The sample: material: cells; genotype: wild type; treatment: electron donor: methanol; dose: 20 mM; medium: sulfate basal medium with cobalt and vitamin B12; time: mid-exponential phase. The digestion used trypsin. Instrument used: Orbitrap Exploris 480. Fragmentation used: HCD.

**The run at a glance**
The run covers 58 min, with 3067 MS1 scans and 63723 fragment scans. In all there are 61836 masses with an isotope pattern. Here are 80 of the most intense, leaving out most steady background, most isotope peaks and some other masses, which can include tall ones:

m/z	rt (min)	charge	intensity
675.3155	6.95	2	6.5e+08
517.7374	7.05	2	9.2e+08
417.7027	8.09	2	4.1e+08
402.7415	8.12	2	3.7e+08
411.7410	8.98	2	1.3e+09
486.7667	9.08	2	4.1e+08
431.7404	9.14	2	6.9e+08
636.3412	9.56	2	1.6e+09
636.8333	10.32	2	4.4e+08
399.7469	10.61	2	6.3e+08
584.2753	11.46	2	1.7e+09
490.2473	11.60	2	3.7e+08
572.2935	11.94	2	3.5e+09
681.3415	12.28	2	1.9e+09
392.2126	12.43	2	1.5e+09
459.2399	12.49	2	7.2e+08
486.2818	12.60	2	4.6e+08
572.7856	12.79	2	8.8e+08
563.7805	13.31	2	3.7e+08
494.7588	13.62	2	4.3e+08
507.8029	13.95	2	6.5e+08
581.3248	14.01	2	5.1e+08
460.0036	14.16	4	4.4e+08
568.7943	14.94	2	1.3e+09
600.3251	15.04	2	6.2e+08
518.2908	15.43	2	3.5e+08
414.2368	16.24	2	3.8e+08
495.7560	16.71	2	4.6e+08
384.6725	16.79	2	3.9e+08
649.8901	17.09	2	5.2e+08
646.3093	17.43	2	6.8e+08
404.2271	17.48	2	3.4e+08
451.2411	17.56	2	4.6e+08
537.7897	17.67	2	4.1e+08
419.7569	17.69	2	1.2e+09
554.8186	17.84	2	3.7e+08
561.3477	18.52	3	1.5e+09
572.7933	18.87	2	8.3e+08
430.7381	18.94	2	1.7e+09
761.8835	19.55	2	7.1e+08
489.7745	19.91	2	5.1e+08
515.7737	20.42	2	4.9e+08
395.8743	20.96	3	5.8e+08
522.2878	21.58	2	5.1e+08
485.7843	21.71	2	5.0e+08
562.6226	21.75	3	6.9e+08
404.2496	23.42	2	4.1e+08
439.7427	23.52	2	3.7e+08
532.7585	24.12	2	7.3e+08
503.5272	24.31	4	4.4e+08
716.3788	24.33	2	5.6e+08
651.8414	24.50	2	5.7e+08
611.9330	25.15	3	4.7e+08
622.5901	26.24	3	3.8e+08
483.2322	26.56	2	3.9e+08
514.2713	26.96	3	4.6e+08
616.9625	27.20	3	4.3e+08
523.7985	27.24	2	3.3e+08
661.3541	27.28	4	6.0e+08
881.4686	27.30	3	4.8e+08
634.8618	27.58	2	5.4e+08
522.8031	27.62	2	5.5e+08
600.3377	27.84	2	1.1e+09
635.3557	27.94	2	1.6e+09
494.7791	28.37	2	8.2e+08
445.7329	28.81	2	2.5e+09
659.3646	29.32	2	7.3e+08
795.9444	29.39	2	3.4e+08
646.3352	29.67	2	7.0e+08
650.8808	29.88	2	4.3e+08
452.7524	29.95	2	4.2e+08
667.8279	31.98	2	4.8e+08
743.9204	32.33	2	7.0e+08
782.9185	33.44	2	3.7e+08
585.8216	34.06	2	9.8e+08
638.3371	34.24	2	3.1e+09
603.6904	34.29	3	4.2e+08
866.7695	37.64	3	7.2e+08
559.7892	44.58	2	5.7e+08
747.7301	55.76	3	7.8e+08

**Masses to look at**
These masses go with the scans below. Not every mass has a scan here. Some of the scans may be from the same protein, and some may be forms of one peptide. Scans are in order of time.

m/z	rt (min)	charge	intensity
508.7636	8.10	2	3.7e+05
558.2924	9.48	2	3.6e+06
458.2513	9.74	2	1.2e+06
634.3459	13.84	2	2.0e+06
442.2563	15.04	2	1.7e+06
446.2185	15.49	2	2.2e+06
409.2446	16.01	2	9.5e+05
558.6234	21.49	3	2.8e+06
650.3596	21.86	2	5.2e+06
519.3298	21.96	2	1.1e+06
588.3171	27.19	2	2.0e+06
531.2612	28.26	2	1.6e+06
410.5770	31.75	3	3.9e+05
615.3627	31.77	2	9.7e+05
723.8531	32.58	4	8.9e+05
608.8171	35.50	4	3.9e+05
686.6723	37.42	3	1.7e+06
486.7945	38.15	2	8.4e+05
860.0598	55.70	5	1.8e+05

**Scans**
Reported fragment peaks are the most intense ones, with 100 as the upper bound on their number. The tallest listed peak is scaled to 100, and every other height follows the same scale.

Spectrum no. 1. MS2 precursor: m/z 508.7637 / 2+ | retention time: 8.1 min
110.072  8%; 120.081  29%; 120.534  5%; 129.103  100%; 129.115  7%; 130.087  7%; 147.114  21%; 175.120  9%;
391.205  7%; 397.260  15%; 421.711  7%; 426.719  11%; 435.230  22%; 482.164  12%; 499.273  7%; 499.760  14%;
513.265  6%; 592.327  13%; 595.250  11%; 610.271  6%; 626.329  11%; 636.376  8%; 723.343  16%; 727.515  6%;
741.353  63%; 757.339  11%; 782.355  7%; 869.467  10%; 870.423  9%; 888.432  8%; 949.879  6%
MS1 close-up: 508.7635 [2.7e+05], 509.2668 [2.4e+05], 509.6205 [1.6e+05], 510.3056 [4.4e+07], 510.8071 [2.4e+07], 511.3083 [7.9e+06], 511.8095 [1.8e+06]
Sequences that fit: {"FKDNDHLK": "strong"}
Source protein: Pilus assembly protein CpaF (C3Y92_04995, A0A4V0YQK6, Solidesulfovibrio carbinolicus)
Fragment ions: 147.114 y(1) +K, 397.260 y(3) +HL, 626.329 y(5) +ND, 741.353 y(6) +D, 869.467 y(7) +K, 435.230 y(7)^2, 391.205 b(3) +FKD, 757.339 b(6) +NDH, 870.423 b(7) +L, 129.103 y(1)-H2O, 130.087 y(1)-NH3, 723.343 y(6)-H2O, 426.719 y(7)-NH3^2, 499.760 precursor-H2O^2, 482.164 int. DNDH, 110.072 immonium H, 120.081 immonium F

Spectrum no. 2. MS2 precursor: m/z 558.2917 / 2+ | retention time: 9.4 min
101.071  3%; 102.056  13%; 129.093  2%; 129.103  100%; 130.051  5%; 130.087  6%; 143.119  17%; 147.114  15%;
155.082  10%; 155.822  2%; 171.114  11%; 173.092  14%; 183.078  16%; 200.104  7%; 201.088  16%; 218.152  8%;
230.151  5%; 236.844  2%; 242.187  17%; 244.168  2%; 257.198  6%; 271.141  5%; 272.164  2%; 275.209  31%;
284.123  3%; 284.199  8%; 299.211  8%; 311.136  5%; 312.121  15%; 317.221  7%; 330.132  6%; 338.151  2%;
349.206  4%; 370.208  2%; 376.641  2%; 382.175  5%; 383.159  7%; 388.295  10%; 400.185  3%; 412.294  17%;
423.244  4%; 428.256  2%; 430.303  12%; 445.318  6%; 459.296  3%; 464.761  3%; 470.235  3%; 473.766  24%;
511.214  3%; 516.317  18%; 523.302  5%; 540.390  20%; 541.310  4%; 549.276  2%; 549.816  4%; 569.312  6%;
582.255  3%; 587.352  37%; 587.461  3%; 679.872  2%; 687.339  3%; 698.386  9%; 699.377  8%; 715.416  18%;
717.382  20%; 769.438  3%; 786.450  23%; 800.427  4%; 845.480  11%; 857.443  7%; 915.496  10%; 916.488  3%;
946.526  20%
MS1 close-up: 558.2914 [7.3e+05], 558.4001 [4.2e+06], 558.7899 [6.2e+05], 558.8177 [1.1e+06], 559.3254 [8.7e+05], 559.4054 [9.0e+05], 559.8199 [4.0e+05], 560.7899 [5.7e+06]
Sequences that fit: {"EAEAQAAQVAK": "very strong"}
Source protein: Methyl-accepting chemotaxis protein (C3Y92_00515, A0A4P6HF73, Solidesulfovibrio carbinolicus)
Fragment ions: 147.114 y(1) +K, 218.152 y(2) +A, 317.221 y(3) +V, 516.317 y(5) +AQ, 587.352 y(6) +A, 715.416 y(7) +Q, 786.450 y(8) +A, 915.496 y(9) +E, 201.088 b(2) +EA, 330.132 b(3) +E, 129.103 y(1)-H2O, 130.087 y(1)-NH3, 299.211 y(3)-H2O, 428.256 y(4)-NH3, 698.386 y(7)-NH3, 183.078 b(2)-H2O, 312.121 b(3)-H2O, 383.159 b(4)-H2O, 511.214 b(5)-H2O, 582.255 b(6)-H2O, 102.056 a(1), 173.092 a(2), 271.141 int. AQA, 370.208 int. AAQV, 400.185 int. AEAQ, 101.071 immonium Q

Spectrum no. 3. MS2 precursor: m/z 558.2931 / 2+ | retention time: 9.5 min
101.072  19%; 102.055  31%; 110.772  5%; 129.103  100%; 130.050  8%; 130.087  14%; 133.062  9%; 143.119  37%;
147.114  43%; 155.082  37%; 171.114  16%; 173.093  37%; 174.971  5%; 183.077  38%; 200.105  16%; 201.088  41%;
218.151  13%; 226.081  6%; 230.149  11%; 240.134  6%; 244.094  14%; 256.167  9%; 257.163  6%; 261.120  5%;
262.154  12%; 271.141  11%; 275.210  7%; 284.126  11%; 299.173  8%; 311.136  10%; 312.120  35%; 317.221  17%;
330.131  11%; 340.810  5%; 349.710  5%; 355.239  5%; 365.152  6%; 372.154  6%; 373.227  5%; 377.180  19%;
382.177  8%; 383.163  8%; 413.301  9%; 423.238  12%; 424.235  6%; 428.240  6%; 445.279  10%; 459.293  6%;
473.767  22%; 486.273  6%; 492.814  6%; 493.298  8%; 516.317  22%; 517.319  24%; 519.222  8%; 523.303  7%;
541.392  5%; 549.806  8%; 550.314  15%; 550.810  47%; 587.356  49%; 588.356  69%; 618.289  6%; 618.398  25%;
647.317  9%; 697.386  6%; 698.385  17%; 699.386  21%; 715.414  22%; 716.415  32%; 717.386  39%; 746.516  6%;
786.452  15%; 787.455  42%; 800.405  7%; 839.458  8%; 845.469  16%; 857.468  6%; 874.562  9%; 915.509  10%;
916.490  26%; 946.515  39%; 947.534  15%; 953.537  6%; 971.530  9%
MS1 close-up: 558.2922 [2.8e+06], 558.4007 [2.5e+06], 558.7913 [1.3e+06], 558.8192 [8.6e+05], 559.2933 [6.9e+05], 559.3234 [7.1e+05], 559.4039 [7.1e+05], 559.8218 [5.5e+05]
The same precursor as scan 2 and at about the same time. Shared peaks include scan 2's b(3), y(1), y(2), y(3), y(5), y(6), y(7) and y(8).
Sequences that fit: {"EAEAQAAQVAK": "very strong"}
Source protein: Methyl-accepting chemotaxis protein (C3Y92_00515, A0A4P6HF73, Solidesulfovibrio carbinolicus)
Fragment ions: 147.114 y(1) +K, 218.151 y(2) +A, 317.221 y(3) +V, 445.279 y(4) +Q, 516.317 y(5) +A, 587.356 y(6) +A, 715.414 y(7) +Q, 786.452 y(8) +A, 201.088 b(2) +EA, 330.131 b(3) +E, 129.103 y(1)-H2O, 130.087 y(1)-NH3, 698.385 y(7)-NH3, 183.077 b(2)-H2O, 312.120 b(3)-H2O, 102.055 a(1), 173.093 a(2), 271.141 int. AQA, 299.173 int. AQV, 101.072 immonium Q

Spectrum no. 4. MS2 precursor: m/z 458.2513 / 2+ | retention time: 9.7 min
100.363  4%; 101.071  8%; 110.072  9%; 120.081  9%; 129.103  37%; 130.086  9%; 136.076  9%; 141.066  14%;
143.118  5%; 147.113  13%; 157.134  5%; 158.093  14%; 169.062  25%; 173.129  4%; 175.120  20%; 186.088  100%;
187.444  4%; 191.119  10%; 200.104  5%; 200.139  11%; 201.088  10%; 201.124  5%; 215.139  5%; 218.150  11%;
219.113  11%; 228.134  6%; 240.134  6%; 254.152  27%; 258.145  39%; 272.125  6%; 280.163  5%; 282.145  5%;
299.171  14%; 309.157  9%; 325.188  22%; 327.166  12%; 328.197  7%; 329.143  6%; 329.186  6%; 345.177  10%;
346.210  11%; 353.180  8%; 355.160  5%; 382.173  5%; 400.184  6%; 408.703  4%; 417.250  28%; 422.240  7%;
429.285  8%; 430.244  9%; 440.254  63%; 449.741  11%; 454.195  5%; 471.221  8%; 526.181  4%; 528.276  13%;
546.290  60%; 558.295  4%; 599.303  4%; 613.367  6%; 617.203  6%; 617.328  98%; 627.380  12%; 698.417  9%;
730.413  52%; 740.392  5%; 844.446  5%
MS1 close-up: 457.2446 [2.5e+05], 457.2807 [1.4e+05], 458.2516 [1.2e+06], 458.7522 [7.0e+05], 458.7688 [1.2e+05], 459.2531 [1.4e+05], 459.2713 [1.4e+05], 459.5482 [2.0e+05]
Sequences that fit: {"ANLAEAQAK": "very strong"}
Source protein: Methyl-accepting chemotaxis protein (C3Y92_00515, A0A4P6HF73, Solidesulfovibrio carbinolicus)
Fragment ions: 147.113 y(1) +K, 218.150 y(2) +A, 346.210 y(3) +Q, 417.250 y(4) +A, 546.290 y(5) +E, 617.328 y(6) +A, 730.413 y(7) +L, 186.088 b(2) +AN, 299.171 b(3) +L, 129.103 y(1)-H2O, 130.086 y(1)-NH3, 200.139 y(2)-H2O, 201.124 y(2)-NH3, 328.197 y(3)-H2O, 329.186 y(3)-NH3, 528.276 y(5)-H2O, 169.062 b(2)-NH3, 282.145 b(3)-NH3, 353.180 b(4)-NH3, 158.093 a(2), 449.741 precursor-NH3^2, 200.104 int. AQ, 201.088 int. AE, 228.134 int. NL, 272.125 int. AEA, 400.184 int. AEAQ, 101.071 immonium Q

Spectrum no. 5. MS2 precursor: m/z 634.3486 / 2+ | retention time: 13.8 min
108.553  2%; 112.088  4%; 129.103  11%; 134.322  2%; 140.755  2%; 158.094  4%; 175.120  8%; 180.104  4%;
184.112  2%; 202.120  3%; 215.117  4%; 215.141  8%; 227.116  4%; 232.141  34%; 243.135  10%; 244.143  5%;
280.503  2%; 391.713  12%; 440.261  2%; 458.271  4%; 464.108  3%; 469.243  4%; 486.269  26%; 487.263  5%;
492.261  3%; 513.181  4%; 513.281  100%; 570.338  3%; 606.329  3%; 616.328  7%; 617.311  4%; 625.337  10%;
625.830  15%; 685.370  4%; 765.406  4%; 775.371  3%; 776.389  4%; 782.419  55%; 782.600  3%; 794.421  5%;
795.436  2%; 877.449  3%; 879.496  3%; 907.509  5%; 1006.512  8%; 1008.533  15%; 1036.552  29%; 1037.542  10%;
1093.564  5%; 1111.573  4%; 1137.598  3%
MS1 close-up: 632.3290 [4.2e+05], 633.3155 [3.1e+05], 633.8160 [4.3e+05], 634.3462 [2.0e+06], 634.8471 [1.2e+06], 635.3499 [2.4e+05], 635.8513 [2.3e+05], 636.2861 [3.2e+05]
Sequences that fit: {"LESRPPNIEGR": "very strong"}
Source protein: Pilus assembly protein CpaF (C3Y92_04995, A0A4V0YQK6, Solidesulfovibrio carbinolicus)
Fragment ions: 175.120 y(1) +R, 232.141 y(2) +G, 685.370 y(6), 782.419 y(7) +P, 391.713 y(7)^2, 513.281 y(9)^2 +SR, 243.135 b(2) +LE, 486.269 b(4) +SR, 794.421 b(7) +PPN, 907.509 b(8) +I, 1036.552 b(9) +E, 1093.564 b(10) +G, 158.094 y(1)-NH3, 215.117 y(2)-NH3, 1008.533 y(9)-NH3, 469.243 b(4)-NH3, 215.141 a(2), 458.271 a(4), 625.337 precursor-H2O^2, 625.830 precursor-NH3^2, 244.143 int. SR, 112.088 immonium R-NH3

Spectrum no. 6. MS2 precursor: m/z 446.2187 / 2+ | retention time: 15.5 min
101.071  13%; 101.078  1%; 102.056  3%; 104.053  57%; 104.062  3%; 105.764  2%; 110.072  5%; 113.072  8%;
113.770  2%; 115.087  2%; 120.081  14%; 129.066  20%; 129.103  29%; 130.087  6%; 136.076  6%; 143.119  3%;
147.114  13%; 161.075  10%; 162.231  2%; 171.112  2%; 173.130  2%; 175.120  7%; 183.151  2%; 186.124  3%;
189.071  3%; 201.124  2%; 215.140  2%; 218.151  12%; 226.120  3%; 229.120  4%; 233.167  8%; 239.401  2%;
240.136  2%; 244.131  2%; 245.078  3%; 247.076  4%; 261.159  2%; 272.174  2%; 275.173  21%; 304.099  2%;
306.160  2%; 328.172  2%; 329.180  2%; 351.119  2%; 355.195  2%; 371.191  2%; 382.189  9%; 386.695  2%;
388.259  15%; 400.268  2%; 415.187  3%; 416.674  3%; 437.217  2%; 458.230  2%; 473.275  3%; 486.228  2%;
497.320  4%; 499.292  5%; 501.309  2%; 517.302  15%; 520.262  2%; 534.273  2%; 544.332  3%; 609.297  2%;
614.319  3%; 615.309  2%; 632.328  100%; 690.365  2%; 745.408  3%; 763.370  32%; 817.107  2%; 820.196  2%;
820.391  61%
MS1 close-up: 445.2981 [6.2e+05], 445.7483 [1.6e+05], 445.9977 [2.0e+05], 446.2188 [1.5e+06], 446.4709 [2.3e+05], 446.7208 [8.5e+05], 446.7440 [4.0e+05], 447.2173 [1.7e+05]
Sequences that fit: {"AGMDELGAK": "very strong"}
Source protein: Methyl-accepting chemotaxis protein (C3Y92_00515, A0A4P6HF73, Solidesulfovibrio carbinolicus)
Fragment ions: 147.114 y(1) +K, 218.151 y(2) +A, 275.173 y(3) +G, 388.259 y(4) +L, 517.302 y(5) +E, 632.328 y(6) +D, 763.370 y(7) +M, 382.189 y(7)^2, 820.391 y(8) +G, 129.066 b(2) +AG, 129.103 y(1)-H2O, 130.087 y(1)-NH3, 201.124 y(2)-NH3, 499.292 y(5)-H2O, 614.319 y(6)-H2O, 101.071 a(2), 437.217 precursor-H2O^2, 143.119 int. LG-CO, 161.075 int. GM-CO, 171.112 int. LG, 189.071 int. GM, 245.078 int. DE, 247.076 int. MD, 304.099 int. GMD, 415.187 int. DELG, 102.056 immonium E, 104.053 immonium M

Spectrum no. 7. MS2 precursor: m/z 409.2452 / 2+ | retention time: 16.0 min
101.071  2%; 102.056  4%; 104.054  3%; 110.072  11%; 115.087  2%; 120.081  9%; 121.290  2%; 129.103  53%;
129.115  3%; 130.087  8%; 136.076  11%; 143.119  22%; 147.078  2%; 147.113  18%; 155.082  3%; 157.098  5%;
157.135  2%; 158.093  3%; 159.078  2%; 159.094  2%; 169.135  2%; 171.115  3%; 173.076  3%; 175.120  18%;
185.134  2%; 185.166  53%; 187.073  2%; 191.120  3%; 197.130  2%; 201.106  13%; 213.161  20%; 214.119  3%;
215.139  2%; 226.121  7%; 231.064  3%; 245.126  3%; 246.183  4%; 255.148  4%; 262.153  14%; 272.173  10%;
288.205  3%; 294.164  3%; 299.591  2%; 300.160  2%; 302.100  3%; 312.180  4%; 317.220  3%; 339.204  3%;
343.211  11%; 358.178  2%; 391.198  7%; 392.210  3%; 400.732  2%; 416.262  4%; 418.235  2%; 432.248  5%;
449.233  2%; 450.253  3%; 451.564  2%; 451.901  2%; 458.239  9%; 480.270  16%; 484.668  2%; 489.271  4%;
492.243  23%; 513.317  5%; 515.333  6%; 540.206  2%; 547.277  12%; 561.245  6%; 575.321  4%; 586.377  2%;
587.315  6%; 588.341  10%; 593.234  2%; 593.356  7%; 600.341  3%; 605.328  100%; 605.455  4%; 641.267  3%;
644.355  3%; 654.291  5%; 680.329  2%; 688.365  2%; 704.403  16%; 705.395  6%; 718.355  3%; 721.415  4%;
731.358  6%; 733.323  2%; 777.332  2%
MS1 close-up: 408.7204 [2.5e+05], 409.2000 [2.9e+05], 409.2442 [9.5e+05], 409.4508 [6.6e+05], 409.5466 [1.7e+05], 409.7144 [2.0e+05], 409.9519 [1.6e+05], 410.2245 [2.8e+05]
Sequences that fit: {"LVLTESR": "strong"}
Source protein: Pilus assembly protein CpaF (C3Y92_04995, A0A4V0YQK6, Solidesulfovibrio carbinolicus)
Fragment ions: 175.120 y(1) +R, 262.153 y(2) +S, 391.198 y(3) +E, 492.243 y(4) +T, 605.328 y(5) +L, 704.403 y(6) +V, 213.161 b(2) +LV, 158.093 y(1)-NH3, 245.126 y(2)-NH3, 587.315 y(5)-H2O, 294.164 y(5)-H2O^2, 185.166 a(2), 400.732 precursor-NH3^2, 102.056 immonium E, 129.115 immonium R

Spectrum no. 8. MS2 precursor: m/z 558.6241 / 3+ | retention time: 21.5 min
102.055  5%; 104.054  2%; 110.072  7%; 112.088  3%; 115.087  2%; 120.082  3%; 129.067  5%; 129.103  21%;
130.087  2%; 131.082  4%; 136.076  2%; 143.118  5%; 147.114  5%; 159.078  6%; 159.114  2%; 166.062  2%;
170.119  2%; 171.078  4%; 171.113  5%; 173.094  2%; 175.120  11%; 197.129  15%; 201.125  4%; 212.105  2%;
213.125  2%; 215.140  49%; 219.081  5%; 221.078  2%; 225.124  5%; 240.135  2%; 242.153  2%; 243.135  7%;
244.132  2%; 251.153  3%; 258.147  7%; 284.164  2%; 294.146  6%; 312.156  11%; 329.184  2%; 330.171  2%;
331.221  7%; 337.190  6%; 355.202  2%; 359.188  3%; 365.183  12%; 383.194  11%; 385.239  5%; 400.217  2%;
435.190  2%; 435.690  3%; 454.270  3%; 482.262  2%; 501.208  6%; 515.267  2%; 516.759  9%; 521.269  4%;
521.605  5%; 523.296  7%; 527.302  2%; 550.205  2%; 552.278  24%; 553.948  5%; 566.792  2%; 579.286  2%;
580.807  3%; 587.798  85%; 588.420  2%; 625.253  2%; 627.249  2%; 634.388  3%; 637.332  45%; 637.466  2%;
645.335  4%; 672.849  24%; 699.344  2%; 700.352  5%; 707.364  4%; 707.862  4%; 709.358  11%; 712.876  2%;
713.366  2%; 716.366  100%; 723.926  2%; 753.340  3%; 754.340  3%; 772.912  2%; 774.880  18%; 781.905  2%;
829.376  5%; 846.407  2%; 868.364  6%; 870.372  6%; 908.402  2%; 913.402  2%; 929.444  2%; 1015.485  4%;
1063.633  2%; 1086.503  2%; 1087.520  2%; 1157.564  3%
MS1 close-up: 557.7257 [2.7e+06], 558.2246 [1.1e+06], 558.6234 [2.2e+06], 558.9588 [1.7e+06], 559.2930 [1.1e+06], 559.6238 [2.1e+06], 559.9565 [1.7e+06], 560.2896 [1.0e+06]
Sequences that fit: {"EISAVAASVEEQERR": "very strong"}
Source protein: Methyl-accepting chemotaxis protein (C3Y92_00515, A0A4P6HF73, Solidesulfovibrio carbinolicus)
Fragment ions: 175.120 y(1) +R, 331.221 y(2) +R, 359.188 y(5)^2 +EQE, 846.407 y(6) +E, 516.759 y(8)^2 +SV, 552.278 y(9)^2 +A, 587.798 y(10)^2 +A, 637.332 y(11)^2 +V, 672.849 y(12)^2 +A, 716.366 y(13)^2 +S, 772.912 y(14)^2 +I, 243.135 b(2) +EI, 330.171 b(3) +S, 829.376 y(6)-NH3, 1015.485 y(8)-NH3, 1157.564 y(10)-NH3, 579.286 y(10)-NH3^2, 707.364 y(13)-H2O^2, 225.124 b(2)-H2O, 312.156 b(3)-H2O, 383.194 b(4)-H2O, 482.262 b(5)-H2O, 102.055 a(1), 215.140 a(2), 131.082 int. SA-CO, 143.118 int. AV-CO, 159.078 int. SA, 171.113 int. AV, 201.125 int. IS, 240.135 int. SAV-H2O, 242.153 int. AVA, 258.147 int. SAV, 329.184 int. SAVA, 112.088 immonium R-NH3, 707.862 y(13)-H2O^2 iso1

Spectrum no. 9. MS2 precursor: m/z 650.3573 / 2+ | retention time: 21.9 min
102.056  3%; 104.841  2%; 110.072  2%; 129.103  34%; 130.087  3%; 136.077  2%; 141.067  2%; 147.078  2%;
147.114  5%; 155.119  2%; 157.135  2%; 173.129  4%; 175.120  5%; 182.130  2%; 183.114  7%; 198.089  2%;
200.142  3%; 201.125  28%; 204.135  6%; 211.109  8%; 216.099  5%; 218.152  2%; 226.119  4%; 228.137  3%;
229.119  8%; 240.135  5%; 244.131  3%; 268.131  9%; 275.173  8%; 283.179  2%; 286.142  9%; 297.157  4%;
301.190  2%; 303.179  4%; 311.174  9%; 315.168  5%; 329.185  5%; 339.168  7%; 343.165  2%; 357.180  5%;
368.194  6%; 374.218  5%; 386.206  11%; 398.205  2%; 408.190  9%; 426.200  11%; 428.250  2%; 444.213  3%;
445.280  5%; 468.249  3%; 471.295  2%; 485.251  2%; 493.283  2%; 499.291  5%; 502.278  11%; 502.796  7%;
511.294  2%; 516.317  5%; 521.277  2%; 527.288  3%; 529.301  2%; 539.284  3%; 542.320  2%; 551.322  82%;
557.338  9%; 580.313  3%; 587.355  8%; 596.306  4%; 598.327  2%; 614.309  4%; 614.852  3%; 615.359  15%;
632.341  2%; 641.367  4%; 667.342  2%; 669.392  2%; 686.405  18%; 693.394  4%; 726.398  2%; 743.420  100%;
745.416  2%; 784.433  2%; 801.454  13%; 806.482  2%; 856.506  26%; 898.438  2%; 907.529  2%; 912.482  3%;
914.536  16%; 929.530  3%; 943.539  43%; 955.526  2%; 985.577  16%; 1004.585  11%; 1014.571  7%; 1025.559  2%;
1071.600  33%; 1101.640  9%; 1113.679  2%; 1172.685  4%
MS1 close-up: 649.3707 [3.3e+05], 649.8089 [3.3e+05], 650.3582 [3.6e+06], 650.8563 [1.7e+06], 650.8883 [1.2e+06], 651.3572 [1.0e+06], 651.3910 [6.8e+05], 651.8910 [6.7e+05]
Sequences that fit: {"EVGASIGAIQAGAR": "very strong"}
Source protein: Methyl-accepting chemotaxis protein (C3Y92_00515, A0A4P6HF73, Solidesulfovibrio carbinolicus)
Fragment ions: 175.120 y(1) +R, 303.179 y(3) +GA, 374.218 y(4) +A, 502.278 y(5) +Q, 615.359 y(6) +I, 686.405 y(7) +A, 743.420 y(8) +G, 856.506 y(9) +I, 943.539 y(10) +S, 1014.571 y(11) +A, 1071.600 y(12) +G, 229.119 b(2) +EV, 286.142 b(3) +G, 357.180 b(4) +A, 444.213 b(5) +S, 614.309 b(7) +IG, 485.251 y(5)-NH3, 598.327 y(6)-NH3, 726.398 y(8)-NH3, 211.109 b(2)-H2O, 268.131 b(3)-H2O, 339.168 b(4)-H2O, 426.200 b(5)-H2O, 539.284 b(6)-H2O, 596.306 b(7)-H2O, 667.342 b(8)-H2O, 102.056 a(1), 201.125 a(2), 329.185 a(4), 198.089 int. GAS-H2O, 216.099 int. GAS, 228.137 int. VGA
Looks chimeric with: ADKALDVAAGIAGK/2 at m/z 650.37, with 147.114 y(1), 204.135 y(2), 275.173 y(3), 315.168 b(3), 386.206 b(4), 445.280 y(5), 499.291 b(5), 516.317 y(6), 587.355 y(7), 801.454 y(9), 912.482 b(10), 914.536 y(10), 985.577 y(11)

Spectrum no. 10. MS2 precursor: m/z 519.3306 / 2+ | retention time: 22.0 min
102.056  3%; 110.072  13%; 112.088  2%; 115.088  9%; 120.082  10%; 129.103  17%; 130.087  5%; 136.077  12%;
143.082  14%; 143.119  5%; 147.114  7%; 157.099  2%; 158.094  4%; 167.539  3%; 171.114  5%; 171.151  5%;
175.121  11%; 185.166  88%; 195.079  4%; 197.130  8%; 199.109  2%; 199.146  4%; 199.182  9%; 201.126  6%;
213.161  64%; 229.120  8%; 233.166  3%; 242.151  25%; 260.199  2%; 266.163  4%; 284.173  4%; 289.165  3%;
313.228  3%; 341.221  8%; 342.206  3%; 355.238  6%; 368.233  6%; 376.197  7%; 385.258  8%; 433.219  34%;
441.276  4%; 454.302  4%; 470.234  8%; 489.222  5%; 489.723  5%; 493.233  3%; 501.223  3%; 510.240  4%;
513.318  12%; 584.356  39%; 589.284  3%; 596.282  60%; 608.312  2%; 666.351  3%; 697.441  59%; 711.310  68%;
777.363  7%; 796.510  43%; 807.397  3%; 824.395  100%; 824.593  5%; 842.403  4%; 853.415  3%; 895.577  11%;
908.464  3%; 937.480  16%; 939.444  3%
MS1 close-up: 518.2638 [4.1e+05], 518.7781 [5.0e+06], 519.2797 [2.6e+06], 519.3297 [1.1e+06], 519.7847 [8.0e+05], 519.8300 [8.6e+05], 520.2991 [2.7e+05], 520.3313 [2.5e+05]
Sequences that fit: {"AAVVLAQPIR": "very strong"}
Source protein: Methyl-accepting chemotaxis protein (C3Y92_00515, A0A4P6HF73, Solidesulfovibrio carbinolicus)
Fragment ions: 175.121 y(1) +R, 385.258 y(3) +PI, 513.318 y(4) +Q, 584.356 y(5) +A, 697.441 y(6) +L, 796.510 y(7) +V, 895.577 y(8) +V, 143.082 b(2) +AA, 242.151 b(3) +V, 341.221 b(4) +V, 454.302 b(5) +L, 158.094 y(1)-NH3, 368.233 y(3)-NH3, 115.088 a(2), 313.228 a(4), 112.088 immonium R-NH3
Looks chimeric with: VLLDYGSGGR/2 at m/z 518.78, with 213.161 b(2), 289.165 y(3), 376.197 y(4), 433.219 y(5), 441.276 b(4), 596.282 y(6), 711.310 y(7), 824.395 y(8), 937.480 y(9)

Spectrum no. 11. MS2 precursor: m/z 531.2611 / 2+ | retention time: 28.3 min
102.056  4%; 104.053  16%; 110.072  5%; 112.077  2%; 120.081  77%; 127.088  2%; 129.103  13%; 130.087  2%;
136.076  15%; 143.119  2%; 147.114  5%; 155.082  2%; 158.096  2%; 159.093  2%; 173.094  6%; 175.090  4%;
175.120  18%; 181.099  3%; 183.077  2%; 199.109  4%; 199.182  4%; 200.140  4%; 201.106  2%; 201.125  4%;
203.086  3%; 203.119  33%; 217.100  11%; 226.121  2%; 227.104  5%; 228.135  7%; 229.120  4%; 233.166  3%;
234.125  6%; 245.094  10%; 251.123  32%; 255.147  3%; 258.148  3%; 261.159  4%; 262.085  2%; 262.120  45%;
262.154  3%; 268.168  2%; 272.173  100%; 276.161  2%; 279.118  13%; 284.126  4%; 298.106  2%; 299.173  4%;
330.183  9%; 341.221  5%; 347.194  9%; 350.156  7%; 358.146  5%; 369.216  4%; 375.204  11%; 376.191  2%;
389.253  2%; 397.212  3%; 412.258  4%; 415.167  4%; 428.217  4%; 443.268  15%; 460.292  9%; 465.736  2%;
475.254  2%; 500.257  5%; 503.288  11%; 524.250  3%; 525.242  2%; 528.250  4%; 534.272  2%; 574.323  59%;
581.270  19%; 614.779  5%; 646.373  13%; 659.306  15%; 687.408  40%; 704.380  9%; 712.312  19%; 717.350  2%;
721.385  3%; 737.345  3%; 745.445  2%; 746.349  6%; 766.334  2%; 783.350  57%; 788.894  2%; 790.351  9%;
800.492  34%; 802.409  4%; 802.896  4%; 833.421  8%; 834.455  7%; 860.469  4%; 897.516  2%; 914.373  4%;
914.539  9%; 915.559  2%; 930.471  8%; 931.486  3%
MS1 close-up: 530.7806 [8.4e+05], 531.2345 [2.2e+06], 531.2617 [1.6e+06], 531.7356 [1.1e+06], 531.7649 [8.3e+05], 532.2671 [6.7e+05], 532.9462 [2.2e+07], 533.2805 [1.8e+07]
Sequences that fit: {"MPEGIFDPR": "very strong"}
Source protein: Pilus assembly protein CpaF (C3Y92_04995, A0A4V0YQK6, Solidesulfovibrio carbinolicus)
Fragment ions: 175.120 y(1) +R, 272.173 y(2) +P, 534.272 y(4) +FD, 704.380 y(6) +GI, 833.421 y(7) +E, 930.471 y(8) +P, 465.736 y(8)^2, 358.146 b(3) +MPE, 415.167 b(4) +G, 528.250 b(5) +I, 790.351 b(7) +FD, 158.096 y(1)-NH3, 255.147 y(2)-NH3, 201.106 a(2), 500.257 a(5), 284.126 int. PEG, 376.191 int. IFD, 397.212 int. PEGI, 659.306 int. PEGIFD, 102.056 immonium E, 104.053 immonium M, 120.081 immonium F
Looks chimeric with: FMAMGSFDR/2 at m/z 531.23, with 279.118 b(2), 350.156 b(3), 524.250 y(4), 581.270 y(5), 712.312 y(6), 783.350 y(7)

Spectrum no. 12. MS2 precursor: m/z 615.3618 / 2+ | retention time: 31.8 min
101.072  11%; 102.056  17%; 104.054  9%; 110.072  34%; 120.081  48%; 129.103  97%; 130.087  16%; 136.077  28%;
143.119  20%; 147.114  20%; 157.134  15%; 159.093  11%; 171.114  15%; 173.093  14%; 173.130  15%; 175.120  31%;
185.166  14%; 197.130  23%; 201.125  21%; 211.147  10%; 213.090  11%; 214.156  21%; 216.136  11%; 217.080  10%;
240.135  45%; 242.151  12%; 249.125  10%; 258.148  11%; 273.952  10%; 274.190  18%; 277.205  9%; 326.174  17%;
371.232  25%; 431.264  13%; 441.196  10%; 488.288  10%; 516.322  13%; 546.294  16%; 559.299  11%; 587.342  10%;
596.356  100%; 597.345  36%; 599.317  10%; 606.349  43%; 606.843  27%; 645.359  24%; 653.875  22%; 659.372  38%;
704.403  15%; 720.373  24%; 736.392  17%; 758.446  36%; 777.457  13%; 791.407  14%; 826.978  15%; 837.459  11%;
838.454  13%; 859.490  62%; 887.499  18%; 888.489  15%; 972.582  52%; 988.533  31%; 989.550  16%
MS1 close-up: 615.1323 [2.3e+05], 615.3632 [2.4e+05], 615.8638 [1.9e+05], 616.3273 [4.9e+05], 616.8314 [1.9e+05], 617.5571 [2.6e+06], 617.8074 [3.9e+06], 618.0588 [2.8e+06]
Sequences that fit: {"EKLTIEDLIR": "very strong"}
Source protein: Pilus assembly protein CpaF (C3Y92_04995, A0A4V0YQK6, Solidesulfovibrio carbinolicus)
Fragment ions: 175.120 y(1) +R, 516.322 y(4) +DLI, 645.359 y(5) +E, 758.446 y(6) +I, 859.490 y(7) +T, 972.582 y(8) +L, 258.148 b(2) +EK, 371.232 b(3) +L, 240.135 b(2)-H2O, 102.056 a(1), 606.843 precursor-NH3^2

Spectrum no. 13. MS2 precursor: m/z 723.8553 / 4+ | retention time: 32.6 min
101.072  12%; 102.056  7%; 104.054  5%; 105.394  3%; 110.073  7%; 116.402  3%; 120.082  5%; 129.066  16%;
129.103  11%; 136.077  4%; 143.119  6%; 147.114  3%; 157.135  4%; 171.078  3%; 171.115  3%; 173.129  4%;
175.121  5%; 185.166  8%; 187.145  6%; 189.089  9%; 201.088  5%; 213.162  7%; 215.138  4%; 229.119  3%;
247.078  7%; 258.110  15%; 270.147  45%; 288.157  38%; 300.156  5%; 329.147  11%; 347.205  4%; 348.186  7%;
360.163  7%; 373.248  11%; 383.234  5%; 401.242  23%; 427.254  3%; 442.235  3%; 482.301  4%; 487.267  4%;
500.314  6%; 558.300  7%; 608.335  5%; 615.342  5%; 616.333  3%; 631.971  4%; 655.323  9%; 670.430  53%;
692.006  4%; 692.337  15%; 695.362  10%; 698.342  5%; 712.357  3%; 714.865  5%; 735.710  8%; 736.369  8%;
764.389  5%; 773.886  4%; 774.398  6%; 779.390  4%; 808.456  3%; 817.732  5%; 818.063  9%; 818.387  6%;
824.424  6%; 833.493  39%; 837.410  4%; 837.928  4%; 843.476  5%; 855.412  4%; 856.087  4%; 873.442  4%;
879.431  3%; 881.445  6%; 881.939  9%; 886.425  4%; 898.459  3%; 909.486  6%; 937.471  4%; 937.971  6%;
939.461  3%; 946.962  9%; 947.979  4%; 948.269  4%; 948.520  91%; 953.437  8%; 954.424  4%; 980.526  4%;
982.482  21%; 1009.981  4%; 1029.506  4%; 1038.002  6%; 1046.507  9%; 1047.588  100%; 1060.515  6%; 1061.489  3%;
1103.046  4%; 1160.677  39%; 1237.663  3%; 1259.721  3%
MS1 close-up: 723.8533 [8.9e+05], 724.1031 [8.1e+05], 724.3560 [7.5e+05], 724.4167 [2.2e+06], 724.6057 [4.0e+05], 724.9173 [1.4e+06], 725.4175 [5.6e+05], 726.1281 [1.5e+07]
Sequences that fit: {"GAEALDMLQAMNTGHDGSLATLHANTPR": "very strong"}
Source protein: Pilus assembly protein CpaF (C3Y92_04995, A0A4V0YQK6, Solidesulfovibrio carbinolicus)
Fragment ions: 175.121 y(1) +R, 487.267 y(4) +NTP, 558.300 y(5) +A, 695.362 y(6) +H, 348.186 y(6)^2, 808.456 y(7) +L, 909.486 y(8) +T, 980.526 y(9) +A, 1237.663 y(12) +GSL, 773.886 y(15)^2 +GHD, 824.424 y(16)^2 +T, 881.445 y(17)^2 +N, 946.962 y(18)^2 +M, 982.482 y(19)^2 +A, 655.323 y(19)^3, 1046.507 y(20)^2 +Q, 1103.046 y(21)^2 +L, 735.710 y(21)^3, 779.390 y(22)^3 +M, 817.732 y(23)^3 +D, 855.412 y(24)^3 +L, 129.066 b(2) +GA, 258.110 b(3) +E, 329.147 b(4) +A, 442.235 b(5) +L, 736.369 y(14)-H2O^2, 937.971 y(18)-H2O^2, 1038.002 y(20)-NH3^2, 101.072 a(2), 300.156 int. ALD, 360.163 int. LDM, 102.056 immonium E, 104.054 immonium M, 110.073 immonium H, 818.063 y(23)^3 iso1, 881.939 y(17)^2 iso1
Looks chimeric with: TSVIVDYPIITAR/2 at m/z 724.42, with 189.089 b(2), 288.157 b(3), 347.205 y(3), 401.242 b(4), 500.314 b(5), 615.342 b(6), 670.430 y(6), 833.493 y(7), 948.520 y(8), 1047.588 y(9), 1160.677 y(10)

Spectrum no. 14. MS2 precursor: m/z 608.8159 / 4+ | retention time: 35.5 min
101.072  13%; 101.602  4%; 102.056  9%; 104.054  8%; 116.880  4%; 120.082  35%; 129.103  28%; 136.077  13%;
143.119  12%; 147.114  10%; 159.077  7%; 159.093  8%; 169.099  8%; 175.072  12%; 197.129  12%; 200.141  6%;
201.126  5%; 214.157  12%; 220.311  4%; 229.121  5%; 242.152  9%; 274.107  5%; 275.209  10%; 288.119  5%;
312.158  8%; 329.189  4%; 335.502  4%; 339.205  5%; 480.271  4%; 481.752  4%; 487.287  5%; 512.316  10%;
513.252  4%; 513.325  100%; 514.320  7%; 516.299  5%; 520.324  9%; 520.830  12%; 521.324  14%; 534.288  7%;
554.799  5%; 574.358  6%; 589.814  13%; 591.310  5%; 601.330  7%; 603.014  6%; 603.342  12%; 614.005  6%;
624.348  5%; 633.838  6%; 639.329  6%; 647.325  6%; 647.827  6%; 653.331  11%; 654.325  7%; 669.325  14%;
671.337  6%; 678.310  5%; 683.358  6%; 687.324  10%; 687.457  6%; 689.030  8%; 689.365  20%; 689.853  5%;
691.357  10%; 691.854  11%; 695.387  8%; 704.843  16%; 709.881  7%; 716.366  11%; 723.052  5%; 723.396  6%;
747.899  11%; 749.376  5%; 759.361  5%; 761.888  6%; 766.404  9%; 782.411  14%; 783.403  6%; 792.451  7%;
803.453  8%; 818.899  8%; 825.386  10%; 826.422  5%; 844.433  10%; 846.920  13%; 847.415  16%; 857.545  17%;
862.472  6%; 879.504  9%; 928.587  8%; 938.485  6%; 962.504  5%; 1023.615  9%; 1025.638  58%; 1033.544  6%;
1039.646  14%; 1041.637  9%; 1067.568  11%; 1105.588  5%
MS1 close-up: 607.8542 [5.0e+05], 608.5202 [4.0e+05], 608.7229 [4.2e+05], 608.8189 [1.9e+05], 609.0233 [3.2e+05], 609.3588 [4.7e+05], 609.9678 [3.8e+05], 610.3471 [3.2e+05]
Sequences that fit: {"VGETGYAFILDAQGMALAHPDKK": "very strong"}
Source protein: Methyl-accepting chemotaxis protein (C3Y92_00515, A0A4P6HF73, Solidesulfovibrio carbinolicus)
Fragment ions: 147.114 y(1) +K, 275.209 y(2) +K, 487.287 y(4) +PD, 624.348 y(5) +H, 695.387 y(6) +A, 879.504 y(8) +AL, 1067.568 y(10) +GM, 534.288 y(10)^2, 633.838 y(12)^2 +AQ, 691.357 y(13)^2 +D, 747.899 y(14)^2 +L, 716.366 y(20)^3, 678.310 b(7), 825.386 b(8) +F, 862.472 y(8)-NH3, 589.814 y(11)-NH3^2, 1033.544 b(10)-H2O, 129.103 a(2), 288.119 int. GET, 101.072 immonium Q, 102.056 immonium E, 104.054 immonium M, 120.082 immonium F, 136.077 immonium Y, 691.854 y(13)^2 iso1

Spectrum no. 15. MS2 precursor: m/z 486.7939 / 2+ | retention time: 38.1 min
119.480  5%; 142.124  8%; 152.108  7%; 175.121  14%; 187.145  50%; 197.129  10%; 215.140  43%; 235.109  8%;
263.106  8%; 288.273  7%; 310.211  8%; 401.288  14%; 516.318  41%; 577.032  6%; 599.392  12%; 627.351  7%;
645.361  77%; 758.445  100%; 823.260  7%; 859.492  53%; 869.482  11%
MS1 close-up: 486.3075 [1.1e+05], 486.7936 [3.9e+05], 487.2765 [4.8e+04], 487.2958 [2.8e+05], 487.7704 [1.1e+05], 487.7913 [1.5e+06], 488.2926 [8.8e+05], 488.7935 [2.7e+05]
Relative to scan 12, this peptide measures about 257.14 Da lighter. The peaks in common include scan 12's y(1), y(4), y(5), y(6) and y(7).
Sequences that fit: {"LTIEDLIR": "very strong"}
Source protein: Pilus assembly protein CpaF (C3Y92_04995, A0A4V0YQK6, Solidesulfovibrio carbinolicus)
Fragment ions: 175.121 y(1) +R, 401.288 y(3) +LI, 516.318 y(4) +D, 645.361 y(5) +E, 758.445 y(6) +I, 859.492 y(7) +T, 215.140 b(2) +LT, 627.351 y(5)-H2O, 197.129 b(2)-H2O, 310.211 b(3)-H2O, 187.145 a(2)

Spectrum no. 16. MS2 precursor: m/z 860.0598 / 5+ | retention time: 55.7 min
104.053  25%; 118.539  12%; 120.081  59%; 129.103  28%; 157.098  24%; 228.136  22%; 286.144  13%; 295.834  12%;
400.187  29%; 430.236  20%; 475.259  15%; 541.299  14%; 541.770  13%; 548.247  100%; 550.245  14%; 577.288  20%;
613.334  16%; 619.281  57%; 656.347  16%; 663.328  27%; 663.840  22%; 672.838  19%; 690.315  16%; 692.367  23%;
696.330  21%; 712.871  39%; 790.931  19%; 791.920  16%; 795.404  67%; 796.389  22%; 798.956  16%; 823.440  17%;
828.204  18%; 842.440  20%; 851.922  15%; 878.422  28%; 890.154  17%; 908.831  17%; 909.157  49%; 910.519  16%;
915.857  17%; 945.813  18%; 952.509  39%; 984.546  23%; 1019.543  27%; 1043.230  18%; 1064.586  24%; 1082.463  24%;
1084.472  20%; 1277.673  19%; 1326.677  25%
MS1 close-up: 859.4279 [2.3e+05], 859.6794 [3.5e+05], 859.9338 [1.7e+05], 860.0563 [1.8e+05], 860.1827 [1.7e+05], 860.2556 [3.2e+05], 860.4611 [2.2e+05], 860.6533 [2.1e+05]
Sequences that fit: no peptide assigned

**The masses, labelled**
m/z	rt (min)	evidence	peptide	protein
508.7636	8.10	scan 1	FKDNDHLK	Pilus assembly protein CpaF (A0A4V0YQK6)
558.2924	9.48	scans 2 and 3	EAEAQAAQVAK	Methyl-accepting chemotaxis protein (A0A4P6HF73)
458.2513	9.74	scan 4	ANLAEAQAK	Methyl-accepting chemotaxis protein (A0A4P6HF73)
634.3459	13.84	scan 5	LESRPPNIEGR	Pilus assembly protein CpaF (A0A4V0YQK6)
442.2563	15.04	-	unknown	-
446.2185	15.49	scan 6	AGMDELGAK	Methyl-accepting chemotaxis protein (A0A4P6HF73)
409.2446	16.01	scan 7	LVLTESR	Pilus assembly protein CpaF (A0A4V0YQK6)
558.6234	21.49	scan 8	EISAVAASVEEQERR	Methyl-accepting chemotaxis protein (A0A4P6HF73)
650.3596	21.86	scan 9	EVGASIGAIQAGAR	Methyl-accepting chemotaxis protein (A0A4P6HF73)
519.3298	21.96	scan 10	AAVVLAQPIR	Methyl-accepting chemotaxis protein (A0A4P6HF73)
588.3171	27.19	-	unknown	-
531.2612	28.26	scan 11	MPEGIFDPR	Pilus assembly protein CpaF (A0A4V0YQK6)
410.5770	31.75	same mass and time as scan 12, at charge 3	EKLTIEDLIR	Pilus assembly protein CpaF (A0A4V0YQK6)
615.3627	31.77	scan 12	EKLTIEDLIR	Pilus assembly protein CpaF (A0A4V0YQK6)
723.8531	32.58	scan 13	GAEALDMLQAMNTGHDGSLATLHANTPR	Pilus assembly protein CpaF (A0A4V0YQK6)
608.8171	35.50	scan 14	VGETGYAFILDAQGMALAHPDKK	Methyl-accepting chemotaxis protein (A0A4P6HF73)
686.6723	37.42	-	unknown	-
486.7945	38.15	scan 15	LTIEDLIR	Pilus assembly protein CpaF (A0A4V0YQK6)
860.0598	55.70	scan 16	unknown	-

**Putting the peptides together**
- Scans 1, 5, 7, 11, 12, 13 and 15: 7 peptides of Pilus assembly protein CpaF (C3Y92_04995, A0A4V0YQK6, Solidesulfovibrio carbinolicus). These scans cover residues 133-147, 200-209, 277-287, 314-341 and 444-452 of its 457 residues.
- Scans 2, 3, 4, 6, 8, 9, 10 and 14: 7 peptides of Methyl-accepting chemotaxis protein (C3Y92_00515, A0A4P6HF73, Solidesulfovibrio carbinolicus). These scans cover residues 157-166, 194-216, 354-362, 365-375, 419-433, 495-503 and 562-575 of its 679 residues.